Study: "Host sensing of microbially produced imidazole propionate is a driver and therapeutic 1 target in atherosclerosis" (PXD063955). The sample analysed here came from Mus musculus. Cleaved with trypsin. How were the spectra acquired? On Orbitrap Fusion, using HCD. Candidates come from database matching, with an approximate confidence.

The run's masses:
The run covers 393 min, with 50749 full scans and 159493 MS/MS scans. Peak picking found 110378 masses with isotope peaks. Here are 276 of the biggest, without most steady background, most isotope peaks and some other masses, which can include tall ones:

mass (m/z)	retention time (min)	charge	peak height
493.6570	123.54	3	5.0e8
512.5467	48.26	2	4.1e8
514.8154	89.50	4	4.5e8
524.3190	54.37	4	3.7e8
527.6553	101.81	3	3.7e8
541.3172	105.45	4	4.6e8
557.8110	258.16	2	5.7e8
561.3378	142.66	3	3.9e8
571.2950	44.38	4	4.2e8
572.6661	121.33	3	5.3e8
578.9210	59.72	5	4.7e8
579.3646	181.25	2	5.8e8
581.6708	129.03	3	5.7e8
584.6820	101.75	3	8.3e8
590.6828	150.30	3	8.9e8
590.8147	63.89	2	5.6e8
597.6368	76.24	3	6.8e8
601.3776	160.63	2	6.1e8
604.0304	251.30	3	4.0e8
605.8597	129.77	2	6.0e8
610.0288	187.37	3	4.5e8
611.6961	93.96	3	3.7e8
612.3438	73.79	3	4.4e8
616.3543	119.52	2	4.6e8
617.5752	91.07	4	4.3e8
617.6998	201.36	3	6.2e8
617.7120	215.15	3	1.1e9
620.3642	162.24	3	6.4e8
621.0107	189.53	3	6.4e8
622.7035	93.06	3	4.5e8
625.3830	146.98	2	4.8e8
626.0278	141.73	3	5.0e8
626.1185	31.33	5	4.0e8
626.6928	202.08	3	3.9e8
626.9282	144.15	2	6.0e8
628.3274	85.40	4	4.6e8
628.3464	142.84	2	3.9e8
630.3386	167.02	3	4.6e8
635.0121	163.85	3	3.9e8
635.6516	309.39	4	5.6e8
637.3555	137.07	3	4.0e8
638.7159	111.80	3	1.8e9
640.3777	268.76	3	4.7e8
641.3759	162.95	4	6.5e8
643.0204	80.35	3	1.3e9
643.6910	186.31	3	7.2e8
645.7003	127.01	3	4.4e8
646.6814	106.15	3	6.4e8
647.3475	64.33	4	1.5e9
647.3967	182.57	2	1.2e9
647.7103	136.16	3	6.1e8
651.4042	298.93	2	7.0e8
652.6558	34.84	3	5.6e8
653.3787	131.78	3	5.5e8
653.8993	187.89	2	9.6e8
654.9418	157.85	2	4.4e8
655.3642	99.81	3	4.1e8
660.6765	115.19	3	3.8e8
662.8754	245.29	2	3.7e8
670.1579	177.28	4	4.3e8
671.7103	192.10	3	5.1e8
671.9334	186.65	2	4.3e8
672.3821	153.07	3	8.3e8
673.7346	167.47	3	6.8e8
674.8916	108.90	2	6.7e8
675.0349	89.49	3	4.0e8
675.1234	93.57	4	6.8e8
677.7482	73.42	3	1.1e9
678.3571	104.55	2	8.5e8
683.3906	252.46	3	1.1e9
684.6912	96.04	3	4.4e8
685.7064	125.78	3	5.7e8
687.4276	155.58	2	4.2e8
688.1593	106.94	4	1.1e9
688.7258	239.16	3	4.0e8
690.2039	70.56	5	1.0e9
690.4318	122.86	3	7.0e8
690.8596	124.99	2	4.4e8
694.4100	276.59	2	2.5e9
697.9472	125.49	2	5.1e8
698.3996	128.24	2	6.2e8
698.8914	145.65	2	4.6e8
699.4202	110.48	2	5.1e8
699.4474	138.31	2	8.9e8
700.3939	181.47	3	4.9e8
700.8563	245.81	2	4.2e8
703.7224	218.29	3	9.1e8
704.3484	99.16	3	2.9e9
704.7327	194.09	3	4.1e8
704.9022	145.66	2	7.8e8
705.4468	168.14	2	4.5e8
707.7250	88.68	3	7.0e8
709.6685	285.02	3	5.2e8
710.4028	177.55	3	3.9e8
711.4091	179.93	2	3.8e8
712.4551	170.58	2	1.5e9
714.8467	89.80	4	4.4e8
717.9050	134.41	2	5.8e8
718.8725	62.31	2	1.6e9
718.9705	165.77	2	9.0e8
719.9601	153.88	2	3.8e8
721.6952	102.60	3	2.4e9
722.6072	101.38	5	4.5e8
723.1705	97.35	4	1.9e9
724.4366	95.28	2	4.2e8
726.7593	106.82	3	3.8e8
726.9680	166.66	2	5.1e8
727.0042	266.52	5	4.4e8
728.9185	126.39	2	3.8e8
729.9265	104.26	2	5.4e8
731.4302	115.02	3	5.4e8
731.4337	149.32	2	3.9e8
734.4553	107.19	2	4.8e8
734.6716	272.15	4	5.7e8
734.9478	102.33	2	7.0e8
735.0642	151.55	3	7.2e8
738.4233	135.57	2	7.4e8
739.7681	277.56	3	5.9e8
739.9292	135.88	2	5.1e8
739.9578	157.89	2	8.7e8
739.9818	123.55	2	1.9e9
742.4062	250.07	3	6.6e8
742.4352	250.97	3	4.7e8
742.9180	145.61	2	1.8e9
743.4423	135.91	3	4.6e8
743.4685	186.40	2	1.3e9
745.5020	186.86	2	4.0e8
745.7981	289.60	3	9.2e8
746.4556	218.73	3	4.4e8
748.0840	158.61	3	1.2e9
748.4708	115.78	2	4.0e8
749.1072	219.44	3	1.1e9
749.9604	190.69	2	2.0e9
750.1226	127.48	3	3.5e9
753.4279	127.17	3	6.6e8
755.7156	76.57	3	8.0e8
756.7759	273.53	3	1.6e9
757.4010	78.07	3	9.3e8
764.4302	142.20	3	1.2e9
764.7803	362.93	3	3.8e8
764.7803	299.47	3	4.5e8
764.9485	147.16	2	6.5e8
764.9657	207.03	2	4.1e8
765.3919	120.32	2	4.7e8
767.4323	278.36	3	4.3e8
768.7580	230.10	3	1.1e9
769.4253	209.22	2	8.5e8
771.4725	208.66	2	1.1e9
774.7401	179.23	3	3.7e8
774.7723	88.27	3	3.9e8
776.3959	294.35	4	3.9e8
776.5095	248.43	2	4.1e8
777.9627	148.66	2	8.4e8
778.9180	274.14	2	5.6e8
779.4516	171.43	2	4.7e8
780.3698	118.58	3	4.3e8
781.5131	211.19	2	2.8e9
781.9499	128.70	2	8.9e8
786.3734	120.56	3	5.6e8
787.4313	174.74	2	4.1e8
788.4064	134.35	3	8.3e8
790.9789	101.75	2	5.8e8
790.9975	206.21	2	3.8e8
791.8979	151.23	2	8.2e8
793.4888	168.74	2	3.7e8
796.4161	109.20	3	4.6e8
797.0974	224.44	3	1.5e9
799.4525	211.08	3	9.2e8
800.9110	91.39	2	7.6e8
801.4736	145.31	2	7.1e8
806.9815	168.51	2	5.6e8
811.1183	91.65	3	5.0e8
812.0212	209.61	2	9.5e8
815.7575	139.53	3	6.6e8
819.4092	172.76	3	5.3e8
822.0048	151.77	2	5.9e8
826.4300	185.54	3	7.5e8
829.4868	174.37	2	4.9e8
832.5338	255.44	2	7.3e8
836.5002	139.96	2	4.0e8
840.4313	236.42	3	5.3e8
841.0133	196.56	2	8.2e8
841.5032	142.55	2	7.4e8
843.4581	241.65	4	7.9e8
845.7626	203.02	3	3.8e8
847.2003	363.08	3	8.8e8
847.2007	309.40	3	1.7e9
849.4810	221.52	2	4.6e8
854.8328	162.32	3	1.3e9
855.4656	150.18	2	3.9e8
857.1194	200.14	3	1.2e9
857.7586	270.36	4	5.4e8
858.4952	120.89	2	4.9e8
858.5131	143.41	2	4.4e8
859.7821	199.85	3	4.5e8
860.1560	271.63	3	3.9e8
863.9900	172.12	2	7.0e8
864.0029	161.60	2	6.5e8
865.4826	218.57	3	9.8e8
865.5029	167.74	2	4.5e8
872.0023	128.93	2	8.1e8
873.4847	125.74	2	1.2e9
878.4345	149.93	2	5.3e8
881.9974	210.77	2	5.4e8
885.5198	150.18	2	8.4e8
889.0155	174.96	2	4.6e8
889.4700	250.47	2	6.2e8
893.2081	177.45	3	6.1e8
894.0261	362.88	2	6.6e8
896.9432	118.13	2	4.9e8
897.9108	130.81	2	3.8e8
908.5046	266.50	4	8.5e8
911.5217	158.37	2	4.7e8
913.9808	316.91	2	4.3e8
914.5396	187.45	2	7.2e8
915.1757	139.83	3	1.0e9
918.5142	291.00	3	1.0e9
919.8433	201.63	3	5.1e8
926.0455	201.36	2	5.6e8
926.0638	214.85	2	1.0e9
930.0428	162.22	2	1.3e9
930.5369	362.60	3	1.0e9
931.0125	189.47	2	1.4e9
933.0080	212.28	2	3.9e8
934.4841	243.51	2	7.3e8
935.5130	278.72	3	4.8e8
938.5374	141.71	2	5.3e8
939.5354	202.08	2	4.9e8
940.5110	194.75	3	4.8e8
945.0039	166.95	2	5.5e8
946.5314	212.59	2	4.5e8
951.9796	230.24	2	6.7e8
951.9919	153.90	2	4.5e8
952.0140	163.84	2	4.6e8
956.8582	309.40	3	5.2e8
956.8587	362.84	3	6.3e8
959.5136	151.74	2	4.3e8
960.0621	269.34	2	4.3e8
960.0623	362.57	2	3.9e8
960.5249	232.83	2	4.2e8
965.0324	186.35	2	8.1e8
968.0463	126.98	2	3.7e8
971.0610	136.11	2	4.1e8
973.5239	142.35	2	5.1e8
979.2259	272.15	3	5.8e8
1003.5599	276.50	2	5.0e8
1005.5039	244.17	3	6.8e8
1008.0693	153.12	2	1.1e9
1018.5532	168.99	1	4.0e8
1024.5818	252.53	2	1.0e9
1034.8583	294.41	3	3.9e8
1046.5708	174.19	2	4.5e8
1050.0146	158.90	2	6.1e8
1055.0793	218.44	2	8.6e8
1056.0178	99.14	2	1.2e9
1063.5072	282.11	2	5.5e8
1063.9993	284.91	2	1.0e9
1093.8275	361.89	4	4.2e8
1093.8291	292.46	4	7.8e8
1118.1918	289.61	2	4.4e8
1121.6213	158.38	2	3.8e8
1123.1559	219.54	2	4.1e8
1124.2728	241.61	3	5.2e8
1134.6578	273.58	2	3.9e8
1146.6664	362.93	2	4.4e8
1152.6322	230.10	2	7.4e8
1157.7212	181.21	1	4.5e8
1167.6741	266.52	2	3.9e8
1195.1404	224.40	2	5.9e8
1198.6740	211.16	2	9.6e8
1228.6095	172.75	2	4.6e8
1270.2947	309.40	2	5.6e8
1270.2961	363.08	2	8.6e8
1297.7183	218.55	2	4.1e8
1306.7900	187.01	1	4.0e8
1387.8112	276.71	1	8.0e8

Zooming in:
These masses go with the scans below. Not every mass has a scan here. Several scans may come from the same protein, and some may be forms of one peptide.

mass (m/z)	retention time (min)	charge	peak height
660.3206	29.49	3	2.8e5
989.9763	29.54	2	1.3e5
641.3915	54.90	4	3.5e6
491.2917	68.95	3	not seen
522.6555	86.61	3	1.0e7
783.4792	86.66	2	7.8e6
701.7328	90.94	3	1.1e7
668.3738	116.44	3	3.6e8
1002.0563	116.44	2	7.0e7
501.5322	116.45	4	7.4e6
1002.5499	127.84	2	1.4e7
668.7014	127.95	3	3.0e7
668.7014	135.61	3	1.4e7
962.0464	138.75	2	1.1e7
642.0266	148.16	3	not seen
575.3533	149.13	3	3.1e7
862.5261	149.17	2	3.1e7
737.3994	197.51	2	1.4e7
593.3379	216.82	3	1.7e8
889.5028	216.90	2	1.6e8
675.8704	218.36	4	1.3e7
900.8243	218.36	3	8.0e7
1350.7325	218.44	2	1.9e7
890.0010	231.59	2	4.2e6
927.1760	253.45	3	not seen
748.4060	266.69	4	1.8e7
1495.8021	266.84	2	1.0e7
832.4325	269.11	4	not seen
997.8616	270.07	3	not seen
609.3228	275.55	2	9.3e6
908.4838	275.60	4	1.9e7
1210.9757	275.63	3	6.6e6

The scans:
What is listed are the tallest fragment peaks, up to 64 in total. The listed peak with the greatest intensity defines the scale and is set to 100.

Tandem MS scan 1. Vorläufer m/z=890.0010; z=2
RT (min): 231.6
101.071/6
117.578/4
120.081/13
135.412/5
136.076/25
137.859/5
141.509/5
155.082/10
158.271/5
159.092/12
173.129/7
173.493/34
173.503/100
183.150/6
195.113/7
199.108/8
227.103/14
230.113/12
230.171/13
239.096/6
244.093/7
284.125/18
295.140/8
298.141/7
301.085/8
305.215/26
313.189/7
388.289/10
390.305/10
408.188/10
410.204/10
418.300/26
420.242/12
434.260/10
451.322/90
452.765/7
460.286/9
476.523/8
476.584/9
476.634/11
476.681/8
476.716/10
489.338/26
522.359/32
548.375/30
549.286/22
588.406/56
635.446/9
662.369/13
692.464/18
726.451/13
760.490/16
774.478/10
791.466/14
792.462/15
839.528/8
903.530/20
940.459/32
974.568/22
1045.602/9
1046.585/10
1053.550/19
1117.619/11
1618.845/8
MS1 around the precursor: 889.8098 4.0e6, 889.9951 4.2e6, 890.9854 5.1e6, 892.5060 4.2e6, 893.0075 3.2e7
First choice: [TMTpro]-DQ[Deamidated]IYDIFQK[TMTpro]
Reliability: 0.90
Interpreted peaks: 101.07: Imm-Q, 120.08: Imm-F, 136.08: Imm-Y, 305.22: whole tag, 420.24: b1, 451.32: y1, 549.29: b2, 662.37: b3, 726.45: y3, 839.53: y4, 940.46: b5, 1053.55: b6, 1117.62: y6

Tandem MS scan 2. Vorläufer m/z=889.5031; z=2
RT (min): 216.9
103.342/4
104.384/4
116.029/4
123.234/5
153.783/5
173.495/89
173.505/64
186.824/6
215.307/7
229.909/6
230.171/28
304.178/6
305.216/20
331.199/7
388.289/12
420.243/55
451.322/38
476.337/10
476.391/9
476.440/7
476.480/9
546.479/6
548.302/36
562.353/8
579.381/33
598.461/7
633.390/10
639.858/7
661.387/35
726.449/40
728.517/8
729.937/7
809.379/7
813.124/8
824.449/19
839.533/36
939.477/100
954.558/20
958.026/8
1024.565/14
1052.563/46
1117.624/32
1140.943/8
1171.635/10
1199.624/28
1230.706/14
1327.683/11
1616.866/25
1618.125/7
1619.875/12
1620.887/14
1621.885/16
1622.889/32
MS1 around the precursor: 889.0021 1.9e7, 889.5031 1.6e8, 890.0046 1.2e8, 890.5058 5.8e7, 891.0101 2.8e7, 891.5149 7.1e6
Compared with scan 1, the neutral mass is about 1.00 Da lighter. Shared peaks include scan 1's b1, y1, y3, y4 and y6. Shifted by that mass: scan 1's b2 to 548.30, b3 to 661.39, b5 to 939.48, b6 to 1052.56.
First choice: [TMTpro]-DQIYDIFQK[TMTpro]
Reliability: 0.99
Interpreted peaks: 305.22: whole tag, 420.24: b1, 451.32: y1, 548.30: b2, 562.35: y2-17, 579.38: y2, 633.39: a3, 661.39: b3, 726.45: y3, 824.45: b4, 839.53: y4, 939.48: b5, 954.56: y5, 1024.57: a6, 1052.56: b6, 1117.62: y6, 1171.64: a7, 1199.62: b7, 1230.71: y7, 1327.68: b8

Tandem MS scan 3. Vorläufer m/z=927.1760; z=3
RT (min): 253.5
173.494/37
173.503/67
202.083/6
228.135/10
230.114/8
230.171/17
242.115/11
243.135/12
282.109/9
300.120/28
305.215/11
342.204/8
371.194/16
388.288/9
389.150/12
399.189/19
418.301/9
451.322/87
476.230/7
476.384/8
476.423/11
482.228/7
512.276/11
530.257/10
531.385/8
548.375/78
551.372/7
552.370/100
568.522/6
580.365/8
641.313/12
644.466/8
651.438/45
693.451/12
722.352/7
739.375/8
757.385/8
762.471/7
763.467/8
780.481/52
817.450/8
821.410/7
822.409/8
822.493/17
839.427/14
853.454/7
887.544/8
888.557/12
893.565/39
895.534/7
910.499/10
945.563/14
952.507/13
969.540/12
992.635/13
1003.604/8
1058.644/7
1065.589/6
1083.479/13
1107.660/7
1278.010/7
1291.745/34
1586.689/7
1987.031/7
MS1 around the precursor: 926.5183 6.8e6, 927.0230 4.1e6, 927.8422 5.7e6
First choice: LNSNTQVVLLSATM[Oxidation]PSDVLEVTK[TMTpro]
Reliability: 0.99
Interpreted peaks: 202.08: internal NS, 228.14: b2, 230.11: internal TQ, 243.14: internal LE, 282.11: internal PSD-18, 300.12: internal PSD, 305.22: whole tag, 342.20: internal VLE, 399.19: internal PSDV, 451.32: y1, 512.28: internal PSDVL, 530.26: b5, 552.37: y2, 641.31: internal PSDVLE, 651.44: y3, 739.38: b7-18, 757.39: b7, 762.47: y4-18, 780.48: y4, 839.43: b8-17, 893.57: y5, 952.51: b9-17, 969.54: b9, 992.64: y6, 1065.59: b10-17, 1107.66: y7, 1291.75: y9

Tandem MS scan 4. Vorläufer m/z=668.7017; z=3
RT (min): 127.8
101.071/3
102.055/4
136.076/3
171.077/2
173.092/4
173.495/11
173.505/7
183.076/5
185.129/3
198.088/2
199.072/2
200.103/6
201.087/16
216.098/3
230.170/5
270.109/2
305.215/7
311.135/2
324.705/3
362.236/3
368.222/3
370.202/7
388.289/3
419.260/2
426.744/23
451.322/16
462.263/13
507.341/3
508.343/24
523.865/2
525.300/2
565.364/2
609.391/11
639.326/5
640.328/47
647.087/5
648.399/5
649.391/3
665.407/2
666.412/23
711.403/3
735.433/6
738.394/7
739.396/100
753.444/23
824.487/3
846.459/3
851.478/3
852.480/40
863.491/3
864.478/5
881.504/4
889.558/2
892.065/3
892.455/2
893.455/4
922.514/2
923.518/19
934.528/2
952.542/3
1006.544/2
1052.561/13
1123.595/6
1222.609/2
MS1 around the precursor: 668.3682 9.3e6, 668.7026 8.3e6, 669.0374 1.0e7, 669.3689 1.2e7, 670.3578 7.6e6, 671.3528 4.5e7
First choice: [TMTpro]-GYDVIAQ[Deamidated]AQSGTGK[TMTpro]
Reliability: 0.99
Interpreted peaks: 101.07: Imm-Q, 136.08: Imm-Y, 173.09: internal AQ[Deamidated]-28, 185.13: internal IA, 198.09: internal QS-18, 200.10: internal AQ, 201.09: internal AQ[Deamidated], 216.10: internal QS, 305.22: whole tag, 324.71: y4-18^2+, 362.24: b1, 368.22: y5-18^2+, 451.32: y1, 508.34: y2, 525.30: b2, 609.39: y3, 640.33: b3, 648.40: y4-18, 649.39: y4-17, 666.41: y4, 711.40: a4, 735.43: y5-18, 739.40: b4, 753.44: y5, 824.49: a5, 852.48: b5, 863.49: y6-18, 864.48: y6-17, 881.50: y6, 923.52: b6, 934.53: y7-18, 952.54: y7, 1052.56: b7, 1123.60: b8

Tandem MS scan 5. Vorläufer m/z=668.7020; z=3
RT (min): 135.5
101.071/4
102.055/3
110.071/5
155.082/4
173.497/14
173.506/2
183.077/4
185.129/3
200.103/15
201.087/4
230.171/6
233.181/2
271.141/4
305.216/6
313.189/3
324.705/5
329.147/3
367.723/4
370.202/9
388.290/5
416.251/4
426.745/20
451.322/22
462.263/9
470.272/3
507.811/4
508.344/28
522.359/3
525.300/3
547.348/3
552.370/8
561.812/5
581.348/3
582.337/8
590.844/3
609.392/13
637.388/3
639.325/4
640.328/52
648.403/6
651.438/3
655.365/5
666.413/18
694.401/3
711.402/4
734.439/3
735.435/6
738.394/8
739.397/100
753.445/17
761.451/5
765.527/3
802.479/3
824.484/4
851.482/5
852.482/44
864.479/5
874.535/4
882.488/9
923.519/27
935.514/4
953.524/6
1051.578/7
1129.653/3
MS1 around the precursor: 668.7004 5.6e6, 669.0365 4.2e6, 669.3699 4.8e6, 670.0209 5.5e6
The same precursor as scan 4, but 8 min later. A modification may sit on another residue here, which would move the fragments between the two sites. Recurring here: that scan's b4, b5, b6, y1, y2, y3, y4 and y5.
First choice: [TMTpro]-GYDVIAQAQ[Deamidated]SGTGK[TMTpro]
Reliability: 0.99
Interpreted peaks: 101.07: Imm-Q, 185.13: internal IA, 200.10: internal AQ, 201.09: internal AQ[Deamidated], 271.14: internal AQA, 305.22: whole tag, 313.19: internal IAQ, 324.71: y4-18^2+, 329.15: internal QAQ[Deamidated], 451.32: y1, 508.34: y2, 525.30: b2, 609.39: y3, 640.33: b3, 648.40: y4-18, 666.41: y4, 711.40: a4, 735.44: y5-18, 739.40: b4, 753.45: y5, 824.48: a5, 852.48: b5, 864.48: y6-18, 882.49: y6, 923.52: b6, 935.51: y7-18, 953.52: y7, 1051.58: b7

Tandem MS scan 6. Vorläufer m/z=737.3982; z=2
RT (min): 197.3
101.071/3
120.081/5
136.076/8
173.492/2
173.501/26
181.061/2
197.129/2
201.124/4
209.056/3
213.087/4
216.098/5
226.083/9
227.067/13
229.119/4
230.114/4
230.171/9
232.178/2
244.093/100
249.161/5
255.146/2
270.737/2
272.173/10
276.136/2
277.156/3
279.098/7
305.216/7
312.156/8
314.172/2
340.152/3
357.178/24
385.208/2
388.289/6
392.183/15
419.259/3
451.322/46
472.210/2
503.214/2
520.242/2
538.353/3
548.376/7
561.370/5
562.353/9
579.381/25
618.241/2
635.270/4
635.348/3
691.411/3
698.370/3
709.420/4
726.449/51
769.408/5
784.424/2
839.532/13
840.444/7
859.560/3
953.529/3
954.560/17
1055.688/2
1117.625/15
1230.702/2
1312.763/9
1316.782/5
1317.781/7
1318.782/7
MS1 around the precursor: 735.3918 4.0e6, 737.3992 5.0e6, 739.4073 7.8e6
Compared with scan 2, this peptide measures about 304.21 Da lighter. Recurring here: scan 2's y1, y2, y3, y4, y5, y6 and y7. Shifted by that mass: scan 2's b2 to 244.09, b3 to 357.18, b4 to 520.24, b5 to 635.27.
First choice: DQIYDIFQK[TMTpro]
Reliability: 0.99
Interpreted peaks: 101.07: Imm-Q, 120.08: Imm-F, 136.08: Imm-Y, 201.12: internal DI-28, 216.10: a2, 226.08: b2-18, 227.07: b2-17, 229.12: internal DI, 244.09: b2, 249.16: internal IY-28, 276.14: internal FQ, 277.16: internal IY, 279.10: internal YD, 305.22: whole tag, 340.15: b3-17, 357.18: b3, 392.18: internal IYD, 451.32: y1, 503.21: b4-17, 520.24: b4, 561.37: y2-18, 562.35: y2-17, 579.38: y2, 618.24: b5-17, 635.27: b5, 709.42: y3-17, 726.45: y3, 839.53: y4, 954.56: y5, 1117.63: y6, 1230.70: y7

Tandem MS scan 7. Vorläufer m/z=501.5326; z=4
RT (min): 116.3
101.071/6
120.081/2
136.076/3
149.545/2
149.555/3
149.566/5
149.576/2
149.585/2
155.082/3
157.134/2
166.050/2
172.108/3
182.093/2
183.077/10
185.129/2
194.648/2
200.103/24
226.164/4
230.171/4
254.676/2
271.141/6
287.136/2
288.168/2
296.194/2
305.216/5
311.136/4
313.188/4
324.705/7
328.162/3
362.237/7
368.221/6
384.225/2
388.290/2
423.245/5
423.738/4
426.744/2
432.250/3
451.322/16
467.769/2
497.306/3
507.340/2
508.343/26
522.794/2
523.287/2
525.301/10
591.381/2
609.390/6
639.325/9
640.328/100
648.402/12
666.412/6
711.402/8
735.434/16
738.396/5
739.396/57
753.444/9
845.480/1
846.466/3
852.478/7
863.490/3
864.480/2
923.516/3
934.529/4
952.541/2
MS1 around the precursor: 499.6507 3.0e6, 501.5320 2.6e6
Compared with scan 4, this peptide measures about 0.98 Da lighter. The peaks in common include scan 4's b5, b6, y1, y2, y3, y4, y5 and y7.
First choice: [TMTpro]-GYDVIAQAQSGTGK[TMTpro]
Reliability: 0.99
Interpreted peaks: 101.07: Imm-Q, 136.08: Imm-Y, 157.13: internal IA-28, 172.11: internal AQ-28, 185.13: internal IA, 200.10: internal AQ, 226.16: y1^2+, 254.68: y2^2+, 271.14: internal AQA, 287.14: internal AQS, 296.19: y3-18^2+, 305.22: whole tag, 313.19: internal IAQ, 324.71: y4-18^2+, 328.16: internal QAQ, 362.24: b1, 368.22: y5-18^2+, 384.23: internal IAQA, 432.25: y6-18^2+, 451.32: y1, 467.77: y7-18^2+, 497.31: a2, 508.34: y2, 525.30: b2, 591.38: y3-18, 609.39: y3, 640.33: b3, 648.40: y4-18, 666.41: y4, 711.40: a4, 735.43: y5-18, 739.40: b4, 753.44: y5, 852.48: b5, 863.49: y6-18, 864.48: y6-17, 923.52: b6, 934.53: y7-18, 952.54: y7

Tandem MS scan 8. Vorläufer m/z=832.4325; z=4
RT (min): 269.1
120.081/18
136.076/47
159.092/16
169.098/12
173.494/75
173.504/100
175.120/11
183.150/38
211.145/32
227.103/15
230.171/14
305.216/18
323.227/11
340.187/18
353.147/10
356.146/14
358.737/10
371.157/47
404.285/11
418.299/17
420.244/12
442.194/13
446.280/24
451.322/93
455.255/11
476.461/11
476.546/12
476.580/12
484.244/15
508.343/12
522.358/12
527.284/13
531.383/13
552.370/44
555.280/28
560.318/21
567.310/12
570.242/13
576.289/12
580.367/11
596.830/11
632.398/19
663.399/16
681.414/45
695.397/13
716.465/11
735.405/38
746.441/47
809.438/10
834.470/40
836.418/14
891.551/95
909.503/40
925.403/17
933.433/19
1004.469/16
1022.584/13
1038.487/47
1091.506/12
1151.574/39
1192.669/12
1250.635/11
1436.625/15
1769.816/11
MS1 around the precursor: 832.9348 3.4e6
First choice: NADLHSGTELIVDNSMAPASDLALPLETK[TMTpro]
Reliability: 0.90
Interpreted peaks: 305.22: whole tag, 340.19: internal PLE, 371.16: internal PASD, 446.28: y5^2+, 451.32: y1, 484.24: internal PASDL, 552.37: y2, 555.28: internal PASDLA, 576.29: b11^2+, 663.40: y3-18, 681.41: y3, 891.55: y5, 925.40: b9, 933.43: b18^2+, 1038.49: b10, 1151.57: b11, 1192.67: y20-18^2+, 1250.64: b12

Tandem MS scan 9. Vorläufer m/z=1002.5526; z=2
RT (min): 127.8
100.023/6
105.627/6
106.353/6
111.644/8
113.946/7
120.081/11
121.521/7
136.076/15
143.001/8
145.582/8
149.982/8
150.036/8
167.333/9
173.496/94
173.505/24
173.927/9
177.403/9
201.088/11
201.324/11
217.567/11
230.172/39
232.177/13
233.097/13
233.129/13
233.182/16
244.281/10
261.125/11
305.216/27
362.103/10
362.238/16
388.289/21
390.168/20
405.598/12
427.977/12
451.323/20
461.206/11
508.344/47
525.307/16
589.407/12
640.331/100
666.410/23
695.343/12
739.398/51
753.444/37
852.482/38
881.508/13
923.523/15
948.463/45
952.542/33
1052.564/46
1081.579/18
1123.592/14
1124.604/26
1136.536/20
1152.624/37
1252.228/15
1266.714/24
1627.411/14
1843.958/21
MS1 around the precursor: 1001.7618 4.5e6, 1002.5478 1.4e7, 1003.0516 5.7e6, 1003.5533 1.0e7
The same neutral mass as scan 5, at another charge, but 8 min earlier. A modification may sit on another residue here, which would move the fragments between the two sites. Shared peaks include that scan's b3, b4, b5, b6, y1, y2, y4 and y5.
First choice: [TMTpro]-GYDVIAQ[Deamidated]AQSGTGK[TMTpro]
Reliability: 0.99
Interpreted peaks: 136.08: Imm-Y, 201.09: internal AQ[Deamidated], 305.22: whole tag, 362.24: b1, 451.32: y1, 508.34: y2, 525.31: b2, 640.33: b3, 666.41: y4, 739.40: b4, 753.44: y5, 852.48: b5, 881.51: y6, 923.52: b6, 952.54: y7, 1052.56: b7, 1081.58: y8, 1123.59: b8, 1152.62: y9

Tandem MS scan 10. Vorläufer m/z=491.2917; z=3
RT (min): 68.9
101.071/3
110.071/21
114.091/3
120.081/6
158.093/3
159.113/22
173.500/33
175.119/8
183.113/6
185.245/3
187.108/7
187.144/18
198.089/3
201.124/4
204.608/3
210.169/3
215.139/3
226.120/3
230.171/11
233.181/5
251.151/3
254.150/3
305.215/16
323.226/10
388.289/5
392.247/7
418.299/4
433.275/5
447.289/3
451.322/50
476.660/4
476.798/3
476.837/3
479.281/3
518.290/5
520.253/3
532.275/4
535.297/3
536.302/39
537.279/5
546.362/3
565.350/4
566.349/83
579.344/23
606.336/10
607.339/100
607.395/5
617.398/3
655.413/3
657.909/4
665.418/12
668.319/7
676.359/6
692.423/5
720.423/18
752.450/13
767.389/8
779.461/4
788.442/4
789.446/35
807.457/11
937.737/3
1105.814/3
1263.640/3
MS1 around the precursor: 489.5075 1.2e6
First choice: [TMTpro]-SSGALSVDK[TMTpro]
Reliability: 0.99
Interpreted peaks: 159.11: internal SV-28, 183.11: internal LS-18, 187.11: internal SV, 201.12: internal LS, 305.22: whole tag, 392.25: b1, 433.28: y5^2+, 451.32: y1, 479.28: b2, 518.29: b3-18, 536.30: b3, 566.35: y2, 579.34: a4, 607.34: b4, 665.42: y3, 720.42: b5, 752.45: y4, 779.46: a6, 789.45: b6-18, 807.46: b6

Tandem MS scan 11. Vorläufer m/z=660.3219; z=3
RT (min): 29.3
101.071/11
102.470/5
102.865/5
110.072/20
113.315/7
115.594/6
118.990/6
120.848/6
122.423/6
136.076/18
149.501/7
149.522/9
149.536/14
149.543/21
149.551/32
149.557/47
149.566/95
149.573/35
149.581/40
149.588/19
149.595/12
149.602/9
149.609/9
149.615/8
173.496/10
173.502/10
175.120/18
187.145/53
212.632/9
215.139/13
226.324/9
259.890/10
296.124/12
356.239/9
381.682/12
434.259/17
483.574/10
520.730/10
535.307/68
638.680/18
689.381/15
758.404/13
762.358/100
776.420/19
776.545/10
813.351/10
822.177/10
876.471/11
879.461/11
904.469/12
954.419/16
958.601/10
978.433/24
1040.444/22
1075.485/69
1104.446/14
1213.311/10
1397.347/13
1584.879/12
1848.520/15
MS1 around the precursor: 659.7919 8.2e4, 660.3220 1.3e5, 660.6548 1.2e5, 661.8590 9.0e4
First choice: [TMTpro]-ETPGSQPSEPC[Carbamidomethyl]SGVSR
Reliability: 0.99
Interpreted peaks: 101.07: Imm-Q, 175.12: y1, 381.68: y7^2+, 434.26: b1, 535.31: b2, 689.38: b4, 758.40: b5-18, 762.36: y7, 776.42: b5, 876.47: a6, 904.47: b6, 978.43: y9, 1075.49: y10

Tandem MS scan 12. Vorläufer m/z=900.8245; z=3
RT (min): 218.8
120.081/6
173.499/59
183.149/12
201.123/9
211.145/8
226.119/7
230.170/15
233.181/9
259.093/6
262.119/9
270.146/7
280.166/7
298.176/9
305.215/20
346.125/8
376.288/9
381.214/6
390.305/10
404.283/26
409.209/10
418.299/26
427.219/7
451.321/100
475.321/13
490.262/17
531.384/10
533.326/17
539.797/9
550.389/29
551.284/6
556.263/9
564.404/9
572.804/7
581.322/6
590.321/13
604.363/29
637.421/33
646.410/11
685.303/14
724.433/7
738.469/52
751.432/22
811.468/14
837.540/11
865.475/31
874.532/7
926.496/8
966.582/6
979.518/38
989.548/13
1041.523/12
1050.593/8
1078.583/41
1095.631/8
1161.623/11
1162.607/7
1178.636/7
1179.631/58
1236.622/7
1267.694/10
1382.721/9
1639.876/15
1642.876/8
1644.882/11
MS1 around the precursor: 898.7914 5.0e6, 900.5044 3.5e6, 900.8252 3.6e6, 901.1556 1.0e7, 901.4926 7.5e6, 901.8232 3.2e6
First choice: [TMTpro]-VAEFNNVTPLSEEEVTSVK[TMTpro]
Reliability: 0.99
Interpreted peaks: 120.08: Imm-F, 183.15: internal PL-28, 201.12: internal VT, 211.15: internal PL, 259.09: internal EE, 262.12: internal FN, 280.17: internal VTP-18, 298.18: internal VTP, 305.22: whole tag, 346.13: internal SEE, 376.29: a1, 404.28: b1, 427.22: internal PLSE, 451.32: y1, 475.32: b2, 539.80: y7-17^2+, 550.39: y2, 556.26: internal PLSEE, 604.36: b3, 637.42: y3, 685.30: internal PLSEEE, 738.47: y4, 751.43: b4, 837.54: y5, 865.48: b5, 966.58: y6, 979.52: b6, 1050.59: a7, 1078.58: b7, 1095.63: y7, 1161.62: b8-18, 1162.61: b8-17, 1179.63: b8

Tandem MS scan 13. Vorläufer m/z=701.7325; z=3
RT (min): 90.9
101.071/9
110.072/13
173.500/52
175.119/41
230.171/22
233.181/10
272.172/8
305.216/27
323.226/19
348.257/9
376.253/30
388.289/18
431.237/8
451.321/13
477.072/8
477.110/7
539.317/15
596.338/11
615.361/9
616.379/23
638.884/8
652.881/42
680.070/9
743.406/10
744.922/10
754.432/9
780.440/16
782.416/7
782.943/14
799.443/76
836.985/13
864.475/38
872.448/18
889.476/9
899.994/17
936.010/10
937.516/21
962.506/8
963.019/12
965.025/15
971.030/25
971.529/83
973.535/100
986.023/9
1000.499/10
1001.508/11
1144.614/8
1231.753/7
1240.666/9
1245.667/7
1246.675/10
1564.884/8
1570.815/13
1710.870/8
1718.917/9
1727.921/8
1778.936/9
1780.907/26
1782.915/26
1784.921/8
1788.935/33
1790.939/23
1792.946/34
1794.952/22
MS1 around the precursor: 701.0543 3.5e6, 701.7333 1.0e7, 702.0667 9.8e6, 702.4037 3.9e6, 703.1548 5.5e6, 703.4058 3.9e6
First choice: [TMTpro]-AYGFEK[TMTpro]PSAIQQR
Reliability: 0.99
Interpreted peaks: 101.07: Imm-Q, 175.12: y1, 305.22: whole tag, 348.26: a1, 376.25: b1, 431.24: y3, 539.32: b2, 596.34: b3, 615.36: y5, 616.38: y8^2+, 652.88: b6^2+, 743.41: b4, 744.92: b8^2+, 754.43: y10^2+, 780.44: b9^2+, 782.42: y7-17, 782.94: y11^2+, 799.44: y7, 836.99: b10^2+, 864.48: y12^2+, 872.45: b5, 1231.75: y8, 1564.88: y11

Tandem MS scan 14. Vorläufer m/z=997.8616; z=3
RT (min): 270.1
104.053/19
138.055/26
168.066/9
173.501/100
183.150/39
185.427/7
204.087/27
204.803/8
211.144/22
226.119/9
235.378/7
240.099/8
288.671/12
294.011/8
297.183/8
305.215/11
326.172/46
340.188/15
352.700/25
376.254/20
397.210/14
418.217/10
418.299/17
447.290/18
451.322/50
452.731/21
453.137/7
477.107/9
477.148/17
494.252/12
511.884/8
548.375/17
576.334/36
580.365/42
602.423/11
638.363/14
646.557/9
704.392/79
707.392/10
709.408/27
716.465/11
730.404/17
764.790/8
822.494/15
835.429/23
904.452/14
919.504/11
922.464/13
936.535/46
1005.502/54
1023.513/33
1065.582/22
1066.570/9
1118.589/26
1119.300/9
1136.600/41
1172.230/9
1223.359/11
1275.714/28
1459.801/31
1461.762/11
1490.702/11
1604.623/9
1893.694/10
First choice: [TMTpro]-AAEQMSTLPIDAPSPLENLEQ[Deamidated]K[TMTpro]
Reliability: 0.99
Interpreted peaks: 104.05: Imm-M, 183.15: internal LP-28, 211.14: internal LP, 305.22: whole tag, 326.17: internal PID, 340.19: internal PLE, 376.25: b1, 397.21: internal PIDA, 447.29: b2, 451.32: y1, 576.33: b3, 580.37: y2, 638.36: y8^2+, 704.39: b4, 709.41: y3, 730.40: y10^2+, 822.49: y4, 835.43: b5, 904.45: b6-18, 919.50: y5-17, 922.46: b6, 936.54: y5, 1005.50: b7-18, 1023.51: b7, 1065.58: y6, 1118.59: b8-18, 1136.60: b8, 1275.71: y8, 1459.80: y10, 1461.76: b11

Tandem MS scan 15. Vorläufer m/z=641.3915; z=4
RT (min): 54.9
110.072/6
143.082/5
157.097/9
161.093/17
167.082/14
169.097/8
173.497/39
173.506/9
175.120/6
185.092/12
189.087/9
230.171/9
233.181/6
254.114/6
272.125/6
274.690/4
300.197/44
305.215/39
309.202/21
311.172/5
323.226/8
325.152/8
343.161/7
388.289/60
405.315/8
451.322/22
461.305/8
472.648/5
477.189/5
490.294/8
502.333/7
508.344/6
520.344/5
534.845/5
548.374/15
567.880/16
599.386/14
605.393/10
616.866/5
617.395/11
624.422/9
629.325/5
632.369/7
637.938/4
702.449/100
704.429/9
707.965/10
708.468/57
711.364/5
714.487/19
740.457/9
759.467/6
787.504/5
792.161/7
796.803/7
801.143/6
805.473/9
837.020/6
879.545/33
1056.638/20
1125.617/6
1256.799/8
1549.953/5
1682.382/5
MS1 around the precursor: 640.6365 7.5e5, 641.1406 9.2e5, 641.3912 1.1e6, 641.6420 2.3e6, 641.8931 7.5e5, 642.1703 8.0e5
First choice: TSPSK[TMTpro]PSSAPALK[TMTpro]PGPK[TMTpro]
Reliability: 0.99
Interpreted peaks: 161.09: a2, 189.09: b2, 254.11: internal SPS-18, 272.13: internal SPS, 274.69: y2^2+, 305.22: whole tag, 343.16: internal PSSA, 451.32: y1, 472.65: y8^3+, 548.37: y2, 567.88: y5^2+, 599.39: internal PSK[TMTpro]-18, 605.39: y3, 617.40: internal PSK[TMTpro], 624.42: y6^2+, 702.45: y4, 704.43: internal SPSK[TMTpro], 708.47: y8^2+, 714.49: internal PALK[TMTpro], 787.50: y10^2+, 792.16: y15^3+, 805.47: b5, 879.55: y12^2+

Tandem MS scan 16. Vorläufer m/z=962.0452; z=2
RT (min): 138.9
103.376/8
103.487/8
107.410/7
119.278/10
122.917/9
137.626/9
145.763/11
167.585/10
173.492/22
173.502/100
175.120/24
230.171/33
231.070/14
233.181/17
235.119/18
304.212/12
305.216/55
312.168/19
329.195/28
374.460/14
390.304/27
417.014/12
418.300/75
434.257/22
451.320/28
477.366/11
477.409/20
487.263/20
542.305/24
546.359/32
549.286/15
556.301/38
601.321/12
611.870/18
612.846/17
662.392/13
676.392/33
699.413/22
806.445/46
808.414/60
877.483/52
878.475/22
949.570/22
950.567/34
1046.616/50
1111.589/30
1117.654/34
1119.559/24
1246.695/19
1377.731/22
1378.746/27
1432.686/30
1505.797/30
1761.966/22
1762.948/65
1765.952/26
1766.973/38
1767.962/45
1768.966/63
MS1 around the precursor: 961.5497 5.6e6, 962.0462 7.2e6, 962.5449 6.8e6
First choice: [TMTpro]-LQMEAPHIIVGTPGR
Reliability: 0.99
Interpreted peaks: 175.12: y1, 305.22: whole tag, 312.17: y3-17, 329.20: y3, 390.30: a1, 418.30: b1, 487.26: y5, 546.36: b2, 556.30: b7^2+, 612.85: b8^2+, 699.41: y7, 806.45: b4, 877.48: b5, 949.57: y9, 1046.62: y10, 1111.59: b7, 1117.65: y11, 1246.70: y12, 1377.73: y13, 1378.75: y13 iso1, 1505.80: y14

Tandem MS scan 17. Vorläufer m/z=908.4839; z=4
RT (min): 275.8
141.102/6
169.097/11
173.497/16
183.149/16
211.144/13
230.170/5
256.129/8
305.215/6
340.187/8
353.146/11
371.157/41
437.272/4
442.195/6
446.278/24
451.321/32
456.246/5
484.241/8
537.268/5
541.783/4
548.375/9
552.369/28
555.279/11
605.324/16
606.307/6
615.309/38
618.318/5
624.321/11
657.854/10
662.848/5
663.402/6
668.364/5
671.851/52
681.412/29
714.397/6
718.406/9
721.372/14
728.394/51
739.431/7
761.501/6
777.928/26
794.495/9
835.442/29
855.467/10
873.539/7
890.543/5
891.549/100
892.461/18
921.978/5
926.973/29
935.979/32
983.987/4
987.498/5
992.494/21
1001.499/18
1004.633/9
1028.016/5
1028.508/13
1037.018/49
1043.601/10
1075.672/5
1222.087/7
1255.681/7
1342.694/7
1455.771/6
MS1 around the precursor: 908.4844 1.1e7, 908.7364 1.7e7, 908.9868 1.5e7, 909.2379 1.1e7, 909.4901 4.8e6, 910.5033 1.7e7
Relative to scan 8, this peptide measures about 304.21 Da heavier. Recurring here: scan 8's y1, y2, y3, y5 and y5^2+. Shifted by that mass, divided by the ion's charge: that scan's b10 to 1342.69, b11 to 1455.77, b11^2+ to 728.39.
First choice: [TMTpro]-NADLHSGTELIVDNSMAPASDLALPLETK[TMTpro]
Reliability: 0.99
Interpreted peaks: 141.10: internal AP-28, 169.10: internal AP, 183.15: internal LP-28, 211.14: internal LP, 256.13: internal PAS, 305.22: whole tag, 340.19: internal PLE, 371.16: internal PASD, 437.27: y5-18^2+, 446.28: y5^2+, 451.32: y1, 484.24: internal PASDL, 541.78: b8-18^2+, 552.37: y2, 555.28: internal PASDLA, 605.32: b3, 606.31: b9-18^2+, 615.31: b9^2+, 662.85: b10-18^2+, 663.40: y3-18, 671.85: b10^2+, 681.41: y3, 718.41: b4, 728.39: b11^2+, 777.93: b12^2+, 794.50: y4, 835.44: b13^2+, 855.47: b5, 873.54: y5-18, 891.55: y5, 892.46: b14^2+, 926.97: b15-18^2+, 935.98: b15^2+, 992.49: b16-18^2+, 1001.50: b16^2+, 1004.63: y6, 1028.02: b17-18^2+, 1028.51: b17-17^2+, 1037.02: b17^2+, 1075.67: y7, 1222.09: b21^2+, 1342.69: b10, 1455.77: b11

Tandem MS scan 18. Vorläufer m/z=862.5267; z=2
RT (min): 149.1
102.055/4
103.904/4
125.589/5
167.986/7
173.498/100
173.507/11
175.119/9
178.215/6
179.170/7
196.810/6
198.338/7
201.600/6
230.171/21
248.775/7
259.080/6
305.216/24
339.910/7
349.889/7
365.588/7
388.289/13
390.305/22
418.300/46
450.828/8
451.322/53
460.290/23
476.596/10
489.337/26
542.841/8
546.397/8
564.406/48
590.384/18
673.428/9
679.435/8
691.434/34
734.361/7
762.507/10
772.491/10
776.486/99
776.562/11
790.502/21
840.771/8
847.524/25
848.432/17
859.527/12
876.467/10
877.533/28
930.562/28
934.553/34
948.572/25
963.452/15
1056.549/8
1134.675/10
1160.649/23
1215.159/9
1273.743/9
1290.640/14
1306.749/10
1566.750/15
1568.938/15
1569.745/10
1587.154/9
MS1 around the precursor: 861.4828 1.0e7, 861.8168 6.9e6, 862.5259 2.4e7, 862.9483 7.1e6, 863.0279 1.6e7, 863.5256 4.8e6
First choice: [TMTpro]-LATTVSAPDLK[TMTpro]
Reliability: 0.99
Interpreted peaks: 305.22: whole tag, 390.31: a1, 418.30: b1, 451.32: y1, 489.34: b2, 546.40: y2-18, 564.41: y2, 590.38: b3, 673.43: b4-18, 679.44: y3, 691.43: b4, 762.51: a5, 772.49: b5-18, 776.49: y4, 790.50: b5, 847.52: y5, 859.53: b6-18, 877.53: b6, 930.56: b7-18, 934.55: y6, 948.57: b7, 1134.68: y8, 1160.65: b9, 1273.74: b10, 1306.75: y10

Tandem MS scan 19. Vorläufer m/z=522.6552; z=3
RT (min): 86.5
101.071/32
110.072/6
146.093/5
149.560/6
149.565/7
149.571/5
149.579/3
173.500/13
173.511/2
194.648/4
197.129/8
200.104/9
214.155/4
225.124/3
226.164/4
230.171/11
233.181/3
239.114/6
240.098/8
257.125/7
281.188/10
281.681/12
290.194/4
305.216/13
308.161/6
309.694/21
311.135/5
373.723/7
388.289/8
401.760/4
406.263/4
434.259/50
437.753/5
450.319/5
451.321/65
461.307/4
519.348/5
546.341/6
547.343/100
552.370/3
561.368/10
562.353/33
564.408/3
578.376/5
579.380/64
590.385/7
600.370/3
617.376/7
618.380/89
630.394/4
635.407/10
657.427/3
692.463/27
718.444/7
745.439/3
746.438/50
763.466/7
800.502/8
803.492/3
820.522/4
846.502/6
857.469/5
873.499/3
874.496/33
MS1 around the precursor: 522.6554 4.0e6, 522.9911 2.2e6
First choice: [TMTpro]-ELAQQIQK[TMTpro]
Reliability: 0.99
Interpreted peaks: 101.07: Imm-Q, 200.10: internal AQ, 226.16: y1^2+, 257.13: internal QQ, 281.68: y2-17^2+, 290.19: y2^2+, 305.22: whole tag, 406.26: a1, 434.26: b1, 451.32: y1, 519.35: a2, 547.34: b2, 561.37: y2-18, 562.35: y2-17, 579.38: y2, 590.39: a3, 600.37: b3-18, 618.38: b3, 692.46: y3, 718.44: a4, 746.44: b4, 803.49: y4-17, 820.52: y4, 846.50: a5, 857.47: b5-17, 874.50: b5

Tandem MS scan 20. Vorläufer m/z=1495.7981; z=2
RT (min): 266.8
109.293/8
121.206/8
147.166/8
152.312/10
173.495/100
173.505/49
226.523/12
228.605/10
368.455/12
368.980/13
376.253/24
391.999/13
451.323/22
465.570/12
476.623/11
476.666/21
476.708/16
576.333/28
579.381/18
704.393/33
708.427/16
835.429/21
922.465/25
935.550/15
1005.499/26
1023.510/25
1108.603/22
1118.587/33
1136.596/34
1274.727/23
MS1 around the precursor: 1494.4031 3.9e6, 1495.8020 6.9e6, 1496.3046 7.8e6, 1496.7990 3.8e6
Compared with scan 14, the neutral mass is about 0.98 Da lighter. Recurring here: scan 14's b1, b3, b4, b5, b6, b7, b8 and y1. Shifted by that mass: that scan's y2 to 579.38, y3 to 708.43, y5 to 935.55, y8 to 1274.73.
First choice: [TMTpro]-AAEQMSTLPIDAPSPLENLEQK[TMTpro]
Reliability: 0.99
Interpreted peaks: 376.25: b1, 451.32: y1, 576.33: b3, 579.38: y2, 704.39: b4, 708.43: y3, 835.43: b5, 922.47: b6, 935.55: y5, 1005.50: b7-18, 1023.51: b7, 1108.60: a8, 1118.59: b8-18, 1136.60: b8, 1274.73: y8

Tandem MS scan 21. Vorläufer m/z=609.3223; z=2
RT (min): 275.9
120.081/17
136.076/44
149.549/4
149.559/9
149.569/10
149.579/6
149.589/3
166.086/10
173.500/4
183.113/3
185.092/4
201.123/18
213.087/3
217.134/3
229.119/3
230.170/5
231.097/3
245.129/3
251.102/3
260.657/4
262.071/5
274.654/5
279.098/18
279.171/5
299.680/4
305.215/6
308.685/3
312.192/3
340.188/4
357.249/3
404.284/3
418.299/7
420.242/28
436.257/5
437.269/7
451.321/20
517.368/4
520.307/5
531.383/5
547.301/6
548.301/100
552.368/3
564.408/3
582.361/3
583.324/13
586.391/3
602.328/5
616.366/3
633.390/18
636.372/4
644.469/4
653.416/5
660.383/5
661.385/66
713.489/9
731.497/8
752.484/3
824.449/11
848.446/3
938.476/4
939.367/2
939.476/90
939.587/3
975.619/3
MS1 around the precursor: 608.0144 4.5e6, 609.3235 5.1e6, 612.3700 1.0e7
Against scan 2, this peptide measures about 560.36 Da lighter. The peaks in common include that scan's b1, b2, b3, b4 and b5. Shifted by that mass: that scan's y3 to 166.09 (y1 here), y4 to 279.17 (y2 here).
First choice: [TMTpro]-DQIYDIF
Reliability: 0.95
Interpreted peaks: 120.08: Imm-F, 136.08: Imm-Y, 166.09: y1, 201.12: internal DI-28, 229.12: internal DI, 251.10: internal YD-28, 279.10: internal YD, 279.17: y2, 305.22: whole tag, 420.24: b1, 520.31: a2, 548.30: b2, 633.39: a3, 661.39: b3, 824.45: b4, 939.48: b5

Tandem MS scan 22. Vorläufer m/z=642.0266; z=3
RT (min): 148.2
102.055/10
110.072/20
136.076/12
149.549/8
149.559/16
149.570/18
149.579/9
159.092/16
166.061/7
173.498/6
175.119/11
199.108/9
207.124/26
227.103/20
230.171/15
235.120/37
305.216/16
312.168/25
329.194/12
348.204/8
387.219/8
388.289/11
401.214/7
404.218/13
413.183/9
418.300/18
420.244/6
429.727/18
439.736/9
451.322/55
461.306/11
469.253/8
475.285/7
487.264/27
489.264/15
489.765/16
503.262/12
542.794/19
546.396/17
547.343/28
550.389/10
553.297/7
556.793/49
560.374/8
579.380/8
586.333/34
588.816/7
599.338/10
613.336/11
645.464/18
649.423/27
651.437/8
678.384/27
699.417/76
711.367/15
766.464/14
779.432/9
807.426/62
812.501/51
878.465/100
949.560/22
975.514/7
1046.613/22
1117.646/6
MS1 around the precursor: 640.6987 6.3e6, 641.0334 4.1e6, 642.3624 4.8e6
Relative to scan 16, the neutral mass is about 0.98 Da heavier. The peaks in common include that scan's b1, y1, y3, y5, y7, y9, y10 and y11. Shifted by that mass, divided by the ion's charge: scan 16's b2 to 547.34, b4 to 807.43, b5 to 878.47, b7^2+ to 556.79, b8^2+ to 613.34.
First choice: [TMTpro]-LQ[Deamidated]MEAPHIIVGTPGR
Reliability: 0.99
Interpreted peaks: 102.06: Imm-E, 110.07: Imm-H, 175.12: y1, 199.11: internal TP, 207.12: internal PH-28, 235.12: internal PH, 305.22: whole tag, 312.17: y3-17, 329.19: y3, 348.20: internal PHI, 418.30: b1, 469.25: y5-18, 475.29: y9^2+, 487.26: y5, 547.34: b2, 556.79: b7^2+, 586.33: y6, 613.34: b8^2+, 678.38: b3, 699.42: y7, 779.43: a4, 807.43: b4, 812.50: y8, 878.47: b5, 949.56: y9, 975.51: b6, 1046.61: y10, 1117.65: y11

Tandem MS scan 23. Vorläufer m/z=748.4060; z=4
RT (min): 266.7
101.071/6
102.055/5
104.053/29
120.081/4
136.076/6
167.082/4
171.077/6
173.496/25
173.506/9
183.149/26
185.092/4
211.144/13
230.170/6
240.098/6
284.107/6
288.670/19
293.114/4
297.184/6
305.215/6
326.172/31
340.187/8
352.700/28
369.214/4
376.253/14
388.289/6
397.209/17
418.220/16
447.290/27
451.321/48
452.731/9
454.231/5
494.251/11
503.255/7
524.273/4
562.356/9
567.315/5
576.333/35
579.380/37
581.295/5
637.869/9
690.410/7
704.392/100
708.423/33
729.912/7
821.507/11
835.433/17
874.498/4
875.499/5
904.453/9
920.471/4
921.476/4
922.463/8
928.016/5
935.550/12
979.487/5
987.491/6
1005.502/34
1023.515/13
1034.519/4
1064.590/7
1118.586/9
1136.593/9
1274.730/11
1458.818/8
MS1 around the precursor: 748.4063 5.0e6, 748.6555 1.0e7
Same neutral mass as scan 20, at another charge and at about the same time. Shared peaks include that scan's b6, b7, b8, y1, y2, y3, y5 and y8.
First choice: [TMTpro]-AAEQMSTLPIDAPSPLENLEQK[TMTpro]
Reliability: 0.99
Interpreted peaks: 101.07: Imm-Q, 102.06: Imm-E, 104.05: Imm-M, 167.08: internal PS-18, 183.15: internal LP-28, 185.09: internal PS, 211.14: internal LP, 305.22: whole tag, 326.17: internal PID, 340.19: internal PLE, 376.25: b1, 397.21: internal PIDA, 447.29: b2, 451.32: y1, 454.23: internal PLEN, 524.27: internal PSPLE, 562.36: y2-17, 567.32: internal PLENL, 576.33: b3, 579.38: y2, 581.30: internal PIDAPS, 637.87: y8^2+, 690.41: y3-18, 704.39: b4, 708.42: y3, 729.91: y10^2+, 821.51: y4, 835.43: b5, 904.45: b6-18, 922.46: b6, 928.02: y14^2+, 935.55: y5, 1005.50: b7-18, 1023.52: b7, 1064.59: y6, 1118.59: b8-18, 1136.59: b8, 1274.73: y8, 1458.82: y10

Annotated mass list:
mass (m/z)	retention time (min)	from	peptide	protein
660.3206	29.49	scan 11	[TMTpro]-ETPGSQPSEPC[Carbamidomethyl]SGVSR	Map4
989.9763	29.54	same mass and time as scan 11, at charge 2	[TMTpro]-ETPGSQPSEPC[Carbamidomethyl]SGVSR	Map4
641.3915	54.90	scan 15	TSPSK[TMTpro]PSSAPALK[TMTpro]PGPK[TMTpro]	Map4
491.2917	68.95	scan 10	[TMTpro]-SSGALSVDK[TMTpro]	Map4
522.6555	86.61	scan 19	[TMTpro]-ELAQQIQK[TMTpro]	Eif4a1 (or a close relative)
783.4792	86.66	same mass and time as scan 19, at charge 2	[TMTpro]-ELAQQIQK[TMTpro]	Eif4a1 (or a close relative)
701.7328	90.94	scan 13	[TMTpro]-AYGFEK[TMTpro]PSAIQQR	Eif4a1 (or a close relative)
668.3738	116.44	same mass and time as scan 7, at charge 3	[TMTpro]-GYDVIAQAQSGTGK[TMTpro]	Eif4a1 (or a close relative)
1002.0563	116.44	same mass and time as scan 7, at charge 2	[TMTpro]-GYDVIAQAQSGTGK[TMTpro]	Eif4a1 (or a close relative)
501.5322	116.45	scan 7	[TMTpro]-GYDVIAQAQSGTGK[TMTpro]	Eif4a1 (or a close relative)
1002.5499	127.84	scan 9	[TMTpro]-GYDVIAQ[Deamidated]AQSGTGK[TMTpro]	Eif4a1 (or a close relative)
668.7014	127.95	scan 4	[TMTpro]-GYDVIAQ[Deamidated]AQSGTGK[TMTpro]	Eif4a1 (or a close relative)
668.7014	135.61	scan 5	[TMTpro]-GYDVIAQAQ[Deamidated]SGTGK[TMTpro]	Eif4a1 (or a close relative)
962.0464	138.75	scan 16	[TMTpro]-LQMEAPHIIVGTPGR	Eif4a1
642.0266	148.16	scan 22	[TMTpro]-LQ[Deamidated]MEAPHIIVGTPGR	Eif4a1
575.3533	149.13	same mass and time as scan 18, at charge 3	[TMTpro]-LATTVSAPDLK[TMTpro]	Map4
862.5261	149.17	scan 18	[TMTpro]-LATTVSAPDLK[TMTpro]	Map4
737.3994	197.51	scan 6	DQIYDIFQK[TMTpro]	Eif4a1
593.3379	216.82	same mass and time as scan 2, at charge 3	[TMTpro]-DQIYDIFQK[TMTpro]	Eif4a1
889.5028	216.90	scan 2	[TMTpro]-DQIYDIFQK[TMTpro]	Eif4a1
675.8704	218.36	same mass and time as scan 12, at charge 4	[TMTpro]-VAEFNNVTPLSEEEVTSVK[TMTpro]	Map4
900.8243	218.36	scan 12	[TMTpro]-VAEFNNVTPLSEEEVTSVK[TMTpro]	Map4
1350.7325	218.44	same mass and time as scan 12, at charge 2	[TMTpro]-VAEFNNVTPLSEEEVTSVK[TMTpro]	Map4
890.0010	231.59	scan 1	[TMTpro]-DQ[Deamidated]IYDIFQK[TMTpro]	Eif4a1
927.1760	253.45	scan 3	LNSNTQVVLLSATM[Oxidation]PSDVLEVTK[TMTpro]	Eif4a1
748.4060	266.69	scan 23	[TMTpro]-AAEQMSTLPIDAPSPLENLEQK[TMTpro]	Map4
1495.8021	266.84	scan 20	[TMTpro]-AAEQMSTLPIDAPSPLENLEQK[TMTpro]	Map4
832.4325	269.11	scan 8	NADLHSGTELIVDNSMAPASDLALPLETK[TMTpro]	Map4
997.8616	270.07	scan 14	[TMTpro]-AAEQMSTLPIDAPSPLENLEQ[Deamidated]K[TMTpro]	Map4
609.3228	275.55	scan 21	[TMTpro]-DQIYDIF	Eif4a1
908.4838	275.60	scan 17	[TMTpro]-NADLHSGTELIVDNSMAPASDLALPLETK[TMTpro]	Map4
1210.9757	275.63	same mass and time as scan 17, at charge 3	[TMTpro]-NADLHSGTELIVDNSMAPASDLALPLETK[TMTpro]	Map4

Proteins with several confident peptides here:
- Scans 1, 2, 3, 4, 5, 6, 7, 9, 13, 16, 19, 21 and 22: 7 peptides of Eukaryotic initiation factor 4A-I (Eif4a1, P60843). These scans cover residues 49-61, 69-82, 111-118, 147-161 and 194-225 of its 406 residues. 3 of the peptides could also come from a close relative.
- Scans 8, 10, 11, 12, 14, 15, 17, 18, 20 and 23: 7 peptides of Microtubule-associated protein 4 (Map4, P27546). These scans cover residues 496-514, 529-557, 604-641, 759-775, 871-879 and 896-906 of its 1125 residues.